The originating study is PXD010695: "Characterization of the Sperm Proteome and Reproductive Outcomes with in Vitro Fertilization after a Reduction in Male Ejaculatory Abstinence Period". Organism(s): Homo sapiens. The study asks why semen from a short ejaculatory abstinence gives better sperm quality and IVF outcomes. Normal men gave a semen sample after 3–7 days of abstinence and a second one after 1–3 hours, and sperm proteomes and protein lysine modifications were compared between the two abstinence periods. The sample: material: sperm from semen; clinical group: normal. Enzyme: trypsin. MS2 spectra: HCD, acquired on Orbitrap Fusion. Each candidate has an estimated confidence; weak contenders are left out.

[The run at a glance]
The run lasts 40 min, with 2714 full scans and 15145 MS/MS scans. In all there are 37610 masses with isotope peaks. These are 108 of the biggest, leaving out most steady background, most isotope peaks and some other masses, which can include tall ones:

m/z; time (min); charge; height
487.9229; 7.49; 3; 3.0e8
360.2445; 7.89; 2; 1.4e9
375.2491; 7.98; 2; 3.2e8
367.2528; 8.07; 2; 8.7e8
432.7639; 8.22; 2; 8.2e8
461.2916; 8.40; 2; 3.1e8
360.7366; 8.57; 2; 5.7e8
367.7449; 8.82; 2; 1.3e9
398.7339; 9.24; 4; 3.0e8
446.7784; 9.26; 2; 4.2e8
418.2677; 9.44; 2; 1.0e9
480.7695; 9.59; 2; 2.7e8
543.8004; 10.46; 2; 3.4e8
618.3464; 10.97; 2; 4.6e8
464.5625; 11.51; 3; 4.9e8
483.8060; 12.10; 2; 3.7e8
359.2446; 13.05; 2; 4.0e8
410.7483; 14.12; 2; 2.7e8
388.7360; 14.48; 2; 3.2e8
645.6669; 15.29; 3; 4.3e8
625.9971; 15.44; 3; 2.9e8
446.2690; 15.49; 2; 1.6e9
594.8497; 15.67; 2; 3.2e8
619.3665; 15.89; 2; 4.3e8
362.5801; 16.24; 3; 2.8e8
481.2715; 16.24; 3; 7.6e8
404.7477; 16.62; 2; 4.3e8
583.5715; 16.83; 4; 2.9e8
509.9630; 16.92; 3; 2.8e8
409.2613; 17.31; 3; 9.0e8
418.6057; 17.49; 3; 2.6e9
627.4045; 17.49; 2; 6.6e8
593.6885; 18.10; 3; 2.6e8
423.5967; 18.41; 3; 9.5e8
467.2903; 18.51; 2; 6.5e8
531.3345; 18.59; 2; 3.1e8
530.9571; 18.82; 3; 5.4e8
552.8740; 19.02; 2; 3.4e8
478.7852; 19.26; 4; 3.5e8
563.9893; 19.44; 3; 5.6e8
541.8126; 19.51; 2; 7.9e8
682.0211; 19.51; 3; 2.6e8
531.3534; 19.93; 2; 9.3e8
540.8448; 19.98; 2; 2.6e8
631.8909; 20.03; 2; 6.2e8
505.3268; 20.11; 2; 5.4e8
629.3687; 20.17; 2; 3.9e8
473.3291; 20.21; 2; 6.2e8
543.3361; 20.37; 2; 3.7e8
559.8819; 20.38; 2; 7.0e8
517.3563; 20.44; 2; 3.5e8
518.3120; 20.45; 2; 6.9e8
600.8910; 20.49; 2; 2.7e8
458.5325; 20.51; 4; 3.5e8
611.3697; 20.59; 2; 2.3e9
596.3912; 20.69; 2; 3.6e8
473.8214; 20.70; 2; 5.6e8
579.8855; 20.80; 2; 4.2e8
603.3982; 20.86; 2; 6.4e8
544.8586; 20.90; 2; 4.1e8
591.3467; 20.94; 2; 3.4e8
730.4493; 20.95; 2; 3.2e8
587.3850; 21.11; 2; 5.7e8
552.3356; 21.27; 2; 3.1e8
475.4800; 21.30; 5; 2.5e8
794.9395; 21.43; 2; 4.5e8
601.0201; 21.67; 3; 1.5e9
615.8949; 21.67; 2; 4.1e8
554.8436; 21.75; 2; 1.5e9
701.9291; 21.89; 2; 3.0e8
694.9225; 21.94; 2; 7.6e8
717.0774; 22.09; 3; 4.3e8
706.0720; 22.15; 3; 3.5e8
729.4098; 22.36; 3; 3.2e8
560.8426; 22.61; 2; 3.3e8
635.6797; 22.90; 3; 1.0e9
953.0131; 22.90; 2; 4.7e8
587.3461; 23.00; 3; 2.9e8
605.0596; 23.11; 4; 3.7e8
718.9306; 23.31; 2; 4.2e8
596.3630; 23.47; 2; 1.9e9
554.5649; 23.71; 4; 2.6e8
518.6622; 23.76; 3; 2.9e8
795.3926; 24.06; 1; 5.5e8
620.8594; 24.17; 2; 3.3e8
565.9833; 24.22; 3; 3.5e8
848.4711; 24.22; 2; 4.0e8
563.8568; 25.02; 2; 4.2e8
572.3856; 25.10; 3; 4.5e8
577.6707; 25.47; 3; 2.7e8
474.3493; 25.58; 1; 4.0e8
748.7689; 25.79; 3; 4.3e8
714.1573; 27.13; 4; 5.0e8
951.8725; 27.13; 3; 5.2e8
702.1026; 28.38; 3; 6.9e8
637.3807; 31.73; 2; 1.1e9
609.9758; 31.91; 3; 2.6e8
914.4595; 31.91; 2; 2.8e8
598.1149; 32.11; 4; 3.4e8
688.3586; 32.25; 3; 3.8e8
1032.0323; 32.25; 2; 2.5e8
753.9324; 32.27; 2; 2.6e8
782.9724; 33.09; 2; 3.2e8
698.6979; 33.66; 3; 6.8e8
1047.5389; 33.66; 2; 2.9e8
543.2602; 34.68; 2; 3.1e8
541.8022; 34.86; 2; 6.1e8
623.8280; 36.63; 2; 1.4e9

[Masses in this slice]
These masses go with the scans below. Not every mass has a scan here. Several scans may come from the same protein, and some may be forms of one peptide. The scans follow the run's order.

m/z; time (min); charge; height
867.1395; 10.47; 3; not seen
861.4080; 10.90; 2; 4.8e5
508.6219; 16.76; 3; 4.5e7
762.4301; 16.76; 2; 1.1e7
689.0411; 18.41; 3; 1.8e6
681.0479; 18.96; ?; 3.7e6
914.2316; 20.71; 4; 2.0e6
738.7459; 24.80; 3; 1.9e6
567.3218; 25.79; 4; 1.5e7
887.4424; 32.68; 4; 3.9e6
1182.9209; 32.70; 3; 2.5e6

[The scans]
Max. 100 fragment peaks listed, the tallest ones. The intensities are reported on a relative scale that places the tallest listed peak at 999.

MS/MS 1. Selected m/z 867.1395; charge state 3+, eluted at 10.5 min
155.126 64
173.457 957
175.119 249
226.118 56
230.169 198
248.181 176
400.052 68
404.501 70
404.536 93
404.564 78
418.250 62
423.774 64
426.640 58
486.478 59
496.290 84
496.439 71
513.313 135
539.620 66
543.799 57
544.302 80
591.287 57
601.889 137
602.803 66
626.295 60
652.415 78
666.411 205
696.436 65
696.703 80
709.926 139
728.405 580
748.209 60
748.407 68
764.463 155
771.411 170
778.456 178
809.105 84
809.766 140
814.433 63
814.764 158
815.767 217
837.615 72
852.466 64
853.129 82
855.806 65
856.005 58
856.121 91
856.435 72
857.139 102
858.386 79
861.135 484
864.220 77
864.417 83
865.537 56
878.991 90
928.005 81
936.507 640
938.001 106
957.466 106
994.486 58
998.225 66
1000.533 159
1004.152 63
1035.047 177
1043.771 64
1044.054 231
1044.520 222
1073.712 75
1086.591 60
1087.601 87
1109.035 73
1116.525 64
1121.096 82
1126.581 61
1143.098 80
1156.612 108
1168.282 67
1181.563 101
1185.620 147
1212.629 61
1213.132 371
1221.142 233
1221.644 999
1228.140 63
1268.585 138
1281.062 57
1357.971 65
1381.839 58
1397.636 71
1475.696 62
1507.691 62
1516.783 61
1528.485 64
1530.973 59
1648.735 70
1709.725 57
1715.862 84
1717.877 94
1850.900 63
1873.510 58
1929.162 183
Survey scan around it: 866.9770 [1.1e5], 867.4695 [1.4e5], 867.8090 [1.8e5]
Best candidate: (+229.16)-EK(+229.16)K(+229.16)EESHSNDQSPQIR
Reliability: 99%
From: Echinoderm microtubule-associated protein-like 4 (EML4, Q9HC35)
Peak labels:
y(1)	175.119
y(4)	513.313
y(6)	728.405
y(8)	957.466
y(10)	1181.563
y(10)++	591.287
y(11)	1268.585
y(12)	1397.636
y(15)++	1121.096
b(4)++	601.889
b(5)++	666.411
b(6)++	709.926
b(7)++	778.456
b(9)++	878.991
b(10)++	936.507
b(11)++	1000.533
b(12)++	1044.054
b(14)++	1156.612
y(4)-NH3	496.290
y(11)-NH3++	626.295
b(12)-H2O++	1035.047
p-H2O+++	861.135
intact tag	230.169

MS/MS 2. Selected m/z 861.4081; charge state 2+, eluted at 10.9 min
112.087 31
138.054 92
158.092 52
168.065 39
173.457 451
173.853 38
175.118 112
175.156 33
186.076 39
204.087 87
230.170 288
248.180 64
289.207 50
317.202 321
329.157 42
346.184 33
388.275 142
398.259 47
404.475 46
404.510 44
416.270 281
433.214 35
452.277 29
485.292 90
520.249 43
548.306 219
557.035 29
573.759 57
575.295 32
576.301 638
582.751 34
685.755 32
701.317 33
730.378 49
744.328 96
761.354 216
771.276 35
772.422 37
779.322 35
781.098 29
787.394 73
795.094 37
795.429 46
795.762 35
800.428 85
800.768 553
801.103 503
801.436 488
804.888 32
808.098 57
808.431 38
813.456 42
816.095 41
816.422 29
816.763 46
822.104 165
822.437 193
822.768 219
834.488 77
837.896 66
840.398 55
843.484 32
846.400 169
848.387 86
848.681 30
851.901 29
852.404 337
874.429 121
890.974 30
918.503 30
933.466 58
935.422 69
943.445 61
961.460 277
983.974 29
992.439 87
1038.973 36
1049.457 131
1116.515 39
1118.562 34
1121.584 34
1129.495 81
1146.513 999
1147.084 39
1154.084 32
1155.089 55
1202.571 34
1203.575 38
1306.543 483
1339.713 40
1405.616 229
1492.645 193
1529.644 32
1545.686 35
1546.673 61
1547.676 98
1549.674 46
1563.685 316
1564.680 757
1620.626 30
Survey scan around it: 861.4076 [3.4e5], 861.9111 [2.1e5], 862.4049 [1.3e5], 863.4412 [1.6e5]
Best candidate: (+229.16)-SVC(+57.02)PGGSSPGSSSGGGR
Reliability: 99%
From: Ankyrin repeat domain-containing protein SOWAHC (SOWAHC, Q53LP3)
Peak labels:
y(1)	175.118
y(4)	346.184
y(5)	433.214
y(6)	520.249
y(9)	761.354
y(10)	848.387
y(11)	935.422
y(12)	992.439
y(13)	1049.457
y(14)	1146.513
y(14)++	573.759
y(15)	1306.543
y(16)	1405.616
b(1)	317.202
b(2)	416.270
b(3)	576.301
b(5)	730.378
b(6)	787.394
b(7)	874.429
b(8)	961.460
b(11)	1202.571
y(1)-NH3	158.092
y(4)-NH3	329.157
y(9)-NH3	744.328
y(14)-NH3	1129.495
b(2)-H2O	398.259
b(8)-H2O	943.445
a(1)	289.207
a(2)	388.275
a(3)	548.306
a(8)	933.466
p-H2O++	852.404
immonium R-NH3	112.087
intact tag	230.170
b(11) M+1	1203.575

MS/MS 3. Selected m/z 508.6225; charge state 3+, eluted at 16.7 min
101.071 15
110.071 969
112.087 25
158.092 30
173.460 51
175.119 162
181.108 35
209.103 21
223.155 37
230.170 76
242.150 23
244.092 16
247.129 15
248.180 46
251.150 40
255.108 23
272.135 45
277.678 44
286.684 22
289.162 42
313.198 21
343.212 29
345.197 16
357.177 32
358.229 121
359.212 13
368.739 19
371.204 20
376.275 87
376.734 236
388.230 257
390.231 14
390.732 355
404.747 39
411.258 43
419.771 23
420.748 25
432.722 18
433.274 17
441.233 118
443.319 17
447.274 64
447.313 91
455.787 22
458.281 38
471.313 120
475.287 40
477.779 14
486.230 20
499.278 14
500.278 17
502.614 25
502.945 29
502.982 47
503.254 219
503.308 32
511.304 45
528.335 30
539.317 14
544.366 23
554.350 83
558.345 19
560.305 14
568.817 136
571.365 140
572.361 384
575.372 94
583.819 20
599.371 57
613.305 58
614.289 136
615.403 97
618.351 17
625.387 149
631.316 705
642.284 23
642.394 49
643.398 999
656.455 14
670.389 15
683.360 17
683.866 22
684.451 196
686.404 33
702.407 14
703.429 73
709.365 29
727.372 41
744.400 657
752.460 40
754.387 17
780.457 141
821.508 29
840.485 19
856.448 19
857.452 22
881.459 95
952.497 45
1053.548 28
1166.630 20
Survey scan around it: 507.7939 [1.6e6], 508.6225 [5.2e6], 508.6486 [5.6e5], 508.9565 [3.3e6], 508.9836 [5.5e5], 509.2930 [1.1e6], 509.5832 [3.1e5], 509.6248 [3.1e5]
Best candidate: (+229.16)-QLTAHLQDVNR
Reliability: 99%
From: Dynactin subunit 1 (DCTN1, Q14203)
Peak labels:
y(1)	175.119
y(2)	289.162
y(3)	388.230
y(4)	503.254
y(5)	631.316
y(6)	744.400
y(7)	881.459
y(7)++	441.233
y(8)	952.497
y(9)	1053.548
y(10)	1166.630
y(10)++	583.819
b(1)	358.229
b(2)	471.313
b(3)	572.361
b(4)	643.398
b(5)	780.457
b(5)++	390.732
b(6)++	447.274
b(7)++	511.304
b(8)++	568.817
b(9)++	618.351
y(1)-NH3	158.092
y(2)-NH3	272.135
y(3)-NH3	371.204
y(4)-NH3	486.230
y(5)-H2O	613.305
y(5)-NH3	614.289
y(6)-NH3	727.372
y(7)-NH3++	432.722
b(3)-H2O	554.350
b(4)-H2O	625.387
b(8)-NH3++	560.305
a(2)	443.319
a(3)	544.366
a(4)	615.403
a(5)	752.460
p-H2O+++	502.614
p-NH3+++	502.945
internal AH-CO	181.108
internal AH	209.103
internal HL-CO	223.155
internal LQ	242.150
internal QD	244.092
internal HL	251.150
internal LQD	357.177
immonium Q	101.071
immonium H	110.071
immonium R-NH3	112.087
intact tag	230.170

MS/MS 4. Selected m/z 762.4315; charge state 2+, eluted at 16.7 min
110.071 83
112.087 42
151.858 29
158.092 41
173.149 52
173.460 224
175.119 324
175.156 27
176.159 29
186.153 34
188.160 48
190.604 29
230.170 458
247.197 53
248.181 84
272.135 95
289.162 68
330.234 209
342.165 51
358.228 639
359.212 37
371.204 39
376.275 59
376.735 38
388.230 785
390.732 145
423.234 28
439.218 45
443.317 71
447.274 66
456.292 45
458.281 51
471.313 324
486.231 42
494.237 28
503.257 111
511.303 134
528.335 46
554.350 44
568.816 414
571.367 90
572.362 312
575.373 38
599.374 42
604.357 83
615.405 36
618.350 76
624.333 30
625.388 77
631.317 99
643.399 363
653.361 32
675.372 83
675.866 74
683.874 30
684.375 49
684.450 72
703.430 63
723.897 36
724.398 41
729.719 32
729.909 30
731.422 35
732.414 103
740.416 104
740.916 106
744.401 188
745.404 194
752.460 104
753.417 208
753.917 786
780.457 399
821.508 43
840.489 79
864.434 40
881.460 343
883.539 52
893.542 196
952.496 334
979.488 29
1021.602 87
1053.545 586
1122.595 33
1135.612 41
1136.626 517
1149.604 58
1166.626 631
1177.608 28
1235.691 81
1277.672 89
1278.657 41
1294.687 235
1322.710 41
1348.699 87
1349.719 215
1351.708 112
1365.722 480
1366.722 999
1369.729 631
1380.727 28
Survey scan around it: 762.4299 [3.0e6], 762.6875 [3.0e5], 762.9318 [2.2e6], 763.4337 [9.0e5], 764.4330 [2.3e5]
The same neutral mass as scan 3, at another charge and at about the same time. Shared peaks include that scan's y(3), y(4), y(5), y(6), y(7), y(8), y(9) and y(10).
Best candidate: (+229.16)-QLTAHLQDVNR
Reliability: 99%
From: Dynactin subunit 1 (DCTN1, Q14203)
Peak labels:
y(1)	175.119
y(2)	289.162
y(3)	388.230
y(4)	503.257
y(5)	631.317
y(6)	744.401
y(7)	881.460
y(8)	952.496
y(9)	1053.545
y(10)	1166.626
b(1)	358.228
b(2)	471.313
b(3)	572.362
b(4)	643.399
b(5)	780.457
b(5)++	390.732
b(6)	893.542
b(6)++	447.274
b(7)	1021.602
b(7)++	511.303
b(8)	1136.626
b(8)++	568.816
b(9)	1235.691
b(9)++	618.350
b(10)++	675.372
y(1)-NH3	158.092
y(2)-NH3	272.135
y(3)-NH3	371.204
y(4)-NH3	486.231
y(7)-NH3	864.434
y(10)-NH3	1149.604
b(3)-H2O	554.350
b(4)-H2O	625.388
a(1)	330.234
a(2)	443.317
a(4)	615.405
a(5)	752.460
p-H2O++	753.417
p-NH3++	753.917
internal LTAH	423.234
internal HLQD	494.237
immonium H	110.071
immonium R-NH3	112.087
intact tag	230.170

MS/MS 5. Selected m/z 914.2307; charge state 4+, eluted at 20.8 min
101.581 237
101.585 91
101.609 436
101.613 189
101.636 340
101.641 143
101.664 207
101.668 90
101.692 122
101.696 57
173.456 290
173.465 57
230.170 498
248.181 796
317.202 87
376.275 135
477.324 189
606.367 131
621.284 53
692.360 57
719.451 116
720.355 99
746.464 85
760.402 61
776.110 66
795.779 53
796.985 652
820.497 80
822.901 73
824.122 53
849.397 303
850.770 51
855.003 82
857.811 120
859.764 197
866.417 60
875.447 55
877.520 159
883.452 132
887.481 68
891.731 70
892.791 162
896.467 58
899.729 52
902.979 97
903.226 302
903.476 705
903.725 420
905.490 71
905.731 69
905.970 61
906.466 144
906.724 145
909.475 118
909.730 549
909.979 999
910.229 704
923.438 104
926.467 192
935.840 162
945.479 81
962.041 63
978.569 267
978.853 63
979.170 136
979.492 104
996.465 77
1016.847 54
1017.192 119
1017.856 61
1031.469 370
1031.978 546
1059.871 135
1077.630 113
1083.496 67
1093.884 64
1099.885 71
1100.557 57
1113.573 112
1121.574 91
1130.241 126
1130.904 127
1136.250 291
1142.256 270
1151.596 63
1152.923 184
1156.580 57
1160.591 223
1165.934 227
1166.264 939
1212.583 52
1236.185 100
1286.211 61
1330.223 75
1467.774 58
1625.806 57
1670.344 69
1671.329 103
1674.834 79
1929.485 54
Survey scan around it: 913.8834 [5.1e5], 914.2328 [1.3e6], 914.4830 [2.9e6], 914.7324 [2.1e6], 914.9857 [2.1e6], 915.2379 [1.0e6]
Best candidate: TK(+229.16)SC(+57.02)SGVEFSTSGSSNTDTGK(+229.16)VTGTLETK(+229.16)
Reliability: 90%
From: Non-selective voltage-gated ion channel VDAC2 (VDAC2, P45880)
Peak labels:
y(1)	376.275
y(2)	477.324
y(3)	606.367
y(4)	719.451
y(5)	820.497
y(6)	877.520
y(7)	978.569
y(8)	1077.630
y(10)++	746.464
y(11)++	796.985
y(14)++	962.041
b(14)++	822.901
b(15)++	866.417
b(16)++	923.438
b(18)++	1031.469
b(21)+++	859.764
b(22)+++	892.791
b(23)+++	926.467
b(24)+++	945.479
b(26)+++	1016.847
b(27)+++	1059.871
p-H2O++++	909.730
p-NH3++++	909.979
internal K(+229.16)SC(+57.02)S	692.360
intact tag	230.170
p-NH3++++ M+1	910.229
b(18)++ M+1	1031.978

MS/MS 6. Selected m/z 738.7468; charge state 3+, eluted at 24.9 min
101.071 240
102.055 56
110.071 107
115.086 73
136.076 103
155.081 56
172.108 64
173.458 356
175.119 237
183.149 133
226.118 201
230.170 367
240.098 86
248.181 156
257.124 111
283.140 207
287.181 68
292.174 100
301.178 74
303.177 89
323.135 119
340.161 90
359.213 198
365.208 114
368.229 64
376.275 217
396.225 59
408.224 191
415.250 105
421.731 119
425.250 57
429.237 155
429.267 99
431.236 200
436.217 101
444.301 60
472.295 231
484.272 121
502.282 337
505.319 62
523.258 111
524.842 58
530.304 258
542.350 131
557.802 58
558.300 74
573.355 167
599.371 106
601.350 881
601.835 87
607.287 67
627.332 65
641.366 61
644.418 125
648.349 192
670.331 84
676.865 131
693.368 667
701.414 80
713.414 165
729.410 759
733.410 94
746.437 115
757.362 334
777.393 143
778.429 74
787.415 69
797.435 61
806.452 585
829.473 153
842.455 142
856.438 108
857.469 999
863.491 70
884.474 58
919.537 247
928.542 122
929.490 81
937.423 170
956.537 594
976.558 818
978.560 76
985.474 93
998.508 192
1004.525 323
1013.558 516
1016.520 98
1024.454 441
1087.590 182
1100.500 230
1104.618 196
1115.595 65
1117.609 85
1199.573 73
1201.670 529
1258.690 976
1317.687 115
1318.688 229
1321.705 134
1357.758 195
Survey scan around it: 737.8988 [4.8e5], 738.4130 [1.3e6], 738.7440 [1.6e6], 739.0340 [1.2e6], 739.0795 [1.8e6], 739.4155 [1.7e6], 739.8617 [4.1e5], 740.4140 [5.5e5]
Best candidate: (+229.16)-GQSVQQVGPQGLLYVQQR
Reliability: 99%
From: Protein N-terminal asparagine amidohydrolase (NTAN1, Q96AB6)
Peak labels:
y(1)	175.119
y(2)	303.177
y(3)	431.236
y(4)	530.304
y(5)	693.368
y(6)	806.452
y(7)	919.537
y(8)	976.558
y(9)	1104.618
y(10)	1201.670
y(11)	1258.690
y(12)	1357.758
b(2)	415.250
b(3)	502.282
b(4)	601.350
b(5)	729.410
b(6)	857.469
b(7)	956.537
b(8)	1013.558
y(9)-NH3	1087.590
b(3)-H2O	484.272
a(4)	573.355
a(5)	701.414
a(6)	829.473
a(7)	928.542
internal GP	155.081
internal PQ	226.118
internal QQ	257.124
internal GPQ	283.140
internal GPQG	340.161
internal PQGL	396.225
immonium Q	101.071
immonium Y	136.076
intact tag	230.170

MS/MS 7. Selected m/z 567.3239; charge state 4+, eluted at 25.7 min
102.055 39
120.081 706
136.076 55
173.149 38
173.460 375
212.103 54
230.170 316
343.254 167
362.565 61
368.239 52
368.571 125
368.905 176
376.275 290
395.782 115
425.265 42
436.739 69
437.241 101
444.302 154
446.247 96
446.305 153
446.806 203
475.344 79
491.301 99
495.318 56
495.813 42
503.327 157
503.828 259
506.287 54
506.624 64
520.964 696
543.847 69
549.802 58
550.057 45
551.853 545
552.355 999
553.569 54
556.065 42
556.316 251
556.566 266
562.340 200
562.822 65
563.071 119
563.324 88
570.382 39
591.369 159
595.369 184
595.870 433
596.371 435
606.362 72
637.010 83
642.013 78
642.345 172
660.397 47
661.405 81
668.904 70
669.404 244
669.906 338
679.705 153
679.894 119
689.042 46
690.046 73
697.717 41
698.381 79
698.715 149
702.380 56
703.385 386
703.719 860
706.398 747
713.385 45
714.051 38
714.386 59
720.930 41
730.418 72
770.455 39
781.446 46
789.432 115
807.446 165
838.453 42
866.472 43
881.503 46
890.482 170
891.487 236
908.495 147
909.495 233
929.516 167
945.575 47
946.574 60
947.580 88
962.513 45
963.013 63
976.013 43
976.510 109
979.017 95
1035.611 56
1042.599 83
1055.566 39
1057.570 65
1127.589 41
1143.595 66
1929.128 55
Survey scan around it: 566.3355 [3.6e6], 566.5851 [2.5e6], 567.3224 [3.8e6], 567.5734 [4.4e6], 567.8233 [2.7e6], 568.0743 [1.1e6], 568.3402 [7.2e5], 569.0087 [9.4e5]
Best candidate: unassigned

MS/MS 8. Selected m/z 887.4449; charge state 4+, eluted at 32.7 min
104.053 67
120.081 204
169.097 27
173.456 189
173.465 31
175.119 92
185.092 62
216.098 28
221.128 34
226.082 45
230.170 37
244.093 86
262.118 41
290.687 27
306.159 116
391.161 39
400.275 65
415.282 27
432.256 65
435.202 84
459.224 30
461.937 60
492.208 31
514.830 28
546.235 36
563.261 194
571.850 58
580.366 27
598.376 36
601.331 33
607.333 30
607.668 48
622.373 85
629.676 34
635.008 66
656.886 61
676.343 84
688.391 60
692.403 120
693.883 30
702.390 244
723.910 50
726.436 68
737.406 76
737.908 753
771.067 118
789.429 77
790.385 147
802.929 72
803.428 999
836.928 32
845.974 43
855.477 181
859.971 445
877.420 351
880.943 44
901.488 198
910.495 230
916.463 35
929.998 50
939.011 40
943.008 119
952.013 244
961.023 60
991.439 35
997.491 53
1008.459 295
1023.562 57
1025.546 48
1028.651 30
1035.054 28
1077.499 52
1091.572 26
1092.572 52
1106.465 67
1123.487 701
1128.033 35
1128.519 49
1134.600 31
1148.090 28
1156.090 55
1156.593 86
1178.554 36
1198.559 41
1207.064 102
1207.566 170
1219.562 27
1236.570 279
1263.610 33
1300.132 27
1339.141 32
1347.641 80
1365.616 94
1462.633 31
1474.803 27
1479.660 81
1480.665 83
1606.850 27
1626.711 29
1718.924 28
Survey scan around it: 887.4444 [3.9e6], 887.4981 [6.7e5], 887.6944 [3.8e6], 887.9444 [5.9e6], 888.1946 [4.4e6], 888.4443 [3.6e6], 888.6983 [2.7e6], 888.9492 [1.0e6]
Best candidate: (+229.16)-LK(+229.16)EAQNTC(+57.02)AMLTTFNEIDMSNIQEMR
Reliability: 99%
From: Dihydrolipoyllysine-residue succinyltransferase component of 2-oxoglutarate dehydrogenase complex, mitochondrial (DLST, P36957)
Peak labels:
y(1)	175.119
y(2)	306.159
y(3)	435.202
y(4)	563.261
y(5)	676.343
y(6)	790.385
y(7)	877.420
y(8)	1008.459
y(9)	1123.487
y(10)	1236.570
y(11)	1365.616
y(12)	1479.660
y(13)	1626.711
b(3)++	415.282
b(5)	1028.651
b(5)++	514.830
b(6)++	571.850
b(7)++	622.373
b(8)++	702.390
b(9)	1474.803
b(9)++	737.908
b(10)++	803.428
b(11)	1718.924
b(11)++	859.971
b(12)++	910.495
b(13)++	961.023
b(15)++	1091.572
b(16)++	1156.090
y(4)-NH3	546.235
y(8)-NH3	991.439
y(9)-NH3	1106.465
y(12)-NH3	1462.633
b(12)-H2O++	901.488
b(13)-H2O++	952.013
b(14)-H2O++	1025.546
internal NT	216.098
internal NE-H2O	226.082
internal NE	244.093
internal FN	262.118
internal FNE	391.161
internal TFNE	492.208
immonium M	104.053
immonium F	120.081
intact tag	230.170
b(16)++ M+1	1156.593
y(12) M+1	1480.665

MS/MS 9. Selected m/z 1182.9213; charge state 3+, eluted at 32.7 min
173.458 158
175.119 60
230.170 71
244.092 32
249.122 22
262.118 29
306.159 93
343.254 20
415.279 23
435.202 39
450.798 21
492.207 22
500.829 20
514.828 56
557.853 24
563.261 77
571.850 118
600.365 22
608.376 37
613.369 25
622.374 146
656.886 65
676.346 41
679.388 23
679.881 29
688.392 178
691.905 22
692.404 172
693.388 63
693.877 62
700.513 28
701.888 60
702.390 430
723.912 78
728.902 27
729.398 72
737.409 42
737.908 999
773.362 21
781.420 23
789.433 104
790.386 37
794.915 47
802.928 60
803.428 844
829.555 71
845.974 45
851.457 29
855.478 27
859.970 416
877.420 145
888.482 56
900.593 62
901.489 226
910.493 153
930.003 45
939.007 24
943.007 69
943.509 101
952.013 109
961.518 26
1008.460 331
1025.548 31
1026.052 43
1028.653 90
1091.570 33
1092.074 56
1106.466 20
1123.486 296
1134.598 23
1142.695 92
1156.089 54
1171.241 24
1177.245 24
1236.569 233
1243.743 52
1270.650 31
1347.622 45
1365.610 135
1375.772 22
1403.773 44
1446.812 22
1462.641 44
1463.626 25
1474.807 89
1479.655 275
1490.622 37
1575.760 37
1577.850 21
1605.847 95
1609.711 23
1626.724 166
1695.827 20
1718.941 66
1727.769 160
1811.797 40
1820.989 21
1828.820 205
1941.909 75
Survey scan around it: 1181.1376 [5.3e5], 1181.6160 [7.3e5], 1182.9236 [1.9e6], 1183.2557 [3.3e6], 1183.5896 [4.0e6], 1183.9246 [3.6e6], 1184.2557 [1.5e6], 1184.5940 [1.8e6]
The same neutral mass as scan 8, at another charge and at about the same time. The peaks in common include scan 8's y(6), y(7), y(8), y(9), y(10), y(11), y(12) and y(13).
Best candidate: (+229.16)-LK(+229.16)EAQNTC(+57.02)AMLTTFNEIDMSNIQEMR
Reliability: 99%
From: Dihydrolipoyllysine-residue succinyltransferase component of 2-oxoglutarate dehydrogenase complex, mitochondrial (DLST, P36957)
Peak labels:
y(1)	175.119
y(2)	306.159
y(3)	435.202
y(4)	563.261
y(5)	676.346
y(6)	790.386
y(7)	877.420
y(8)	1008.460
y(9)	1123.486
y(10)	1236.569
y(11)	1365.610
y(12)	1479.655
y(13)	1626.724
y(14)	1727.769
y(15)	1828.820
y(16)	1941.909
b(1)	343.254
b(2)	700.513
b(3)	829.555
b(3)++	415.279
b(4)	900.593
b(4)++	450.798
b(5)	1028.653
b(5)++	514.828
b(6)	1142.695
b(6)++	571.850
b(7)	1243.743
b(7)++	622.374
b(8)	1403.773
b(8)++	702.390
b(9)	1474.807
b(9)++	737.908
b(10)	1605.847
b(10)++	803.428
b(11)	1718.941
b(11)++	859.970
b(12)++	910.493
b(15)++	1091.570
b(16)++	1156.089
y(6)-NH3	773.362
y(9)-NH3	1106.466
y(12)-NH3	1462.641
y(13)-NH3	1609.711
y(15)-NH3	1811.797
b(7)-H2O++	613.369
b(8)-H2O++	693.388
b(8)-NH3++	693.877
b(9)-H2O++	728.902
b(9)-NH3++	729.398
b(10)-NH3++	794.915
b(11)-NH3++	851.457
b(12)-H2O++	901.489
b(13)-H2O++	952.013
b(14)-H2O++	1025.548
a(8)	1375.772
a(9)	1446.812
a(10)	1577.850
p-NH3+++	1177.245
internal NE	244.092
internal TF	249.122
internal FN	262.118
internal TFNE	492.207
intact tag	230.170
b(14)-H2O++ M+1	1026.052
b(15)++ M+1	1092.074

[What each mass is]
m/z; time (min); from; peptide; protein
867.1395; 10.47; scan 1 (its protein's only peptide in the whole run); (+229.16)-EK(+229.16)K(+229.16)EESHSNDQSPQIR; EML4 (rests on one peptide)
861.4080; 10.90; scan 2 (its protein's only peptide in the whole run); (+229.16)-SVC(+57.02)PGGSSPGSSSGGGR; SOWAHC (rests on one peptide)
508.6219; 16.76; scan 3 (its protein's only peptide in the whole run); (+229.16)-QLTAHLQDVNR; DCTN1 (rests on one peptide)
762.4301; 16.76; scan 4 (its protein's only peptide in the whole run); (+229.16)-QLTAHLQDVNR; DCTN1 (rests on one peptide)
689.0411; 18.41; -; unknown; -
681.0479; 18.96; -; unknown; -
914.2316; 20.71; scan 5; TK(+229.16)SC(+57.02)SGVEFSTSGSSNTDTGK(+229.16)VTGTLETK(+229.16); VDAC2
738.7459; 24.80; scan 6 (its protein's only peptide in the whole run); (+229.16)-GQSVQQVGPQGLLYVQQR; NTAN1 (rests on one peptide)
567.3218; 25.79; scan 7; unknown; -
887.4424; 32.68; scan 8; (+229.16)-LK(+229.16)EAQNTC(+57.02)AMLTTFNEIDMSNIQEMR; DLST
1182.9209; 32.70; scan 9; (+229.16)-LK(+229.16)EAQNTC(+57.02)AMLTTFNEIDMSNIQEMR; DLST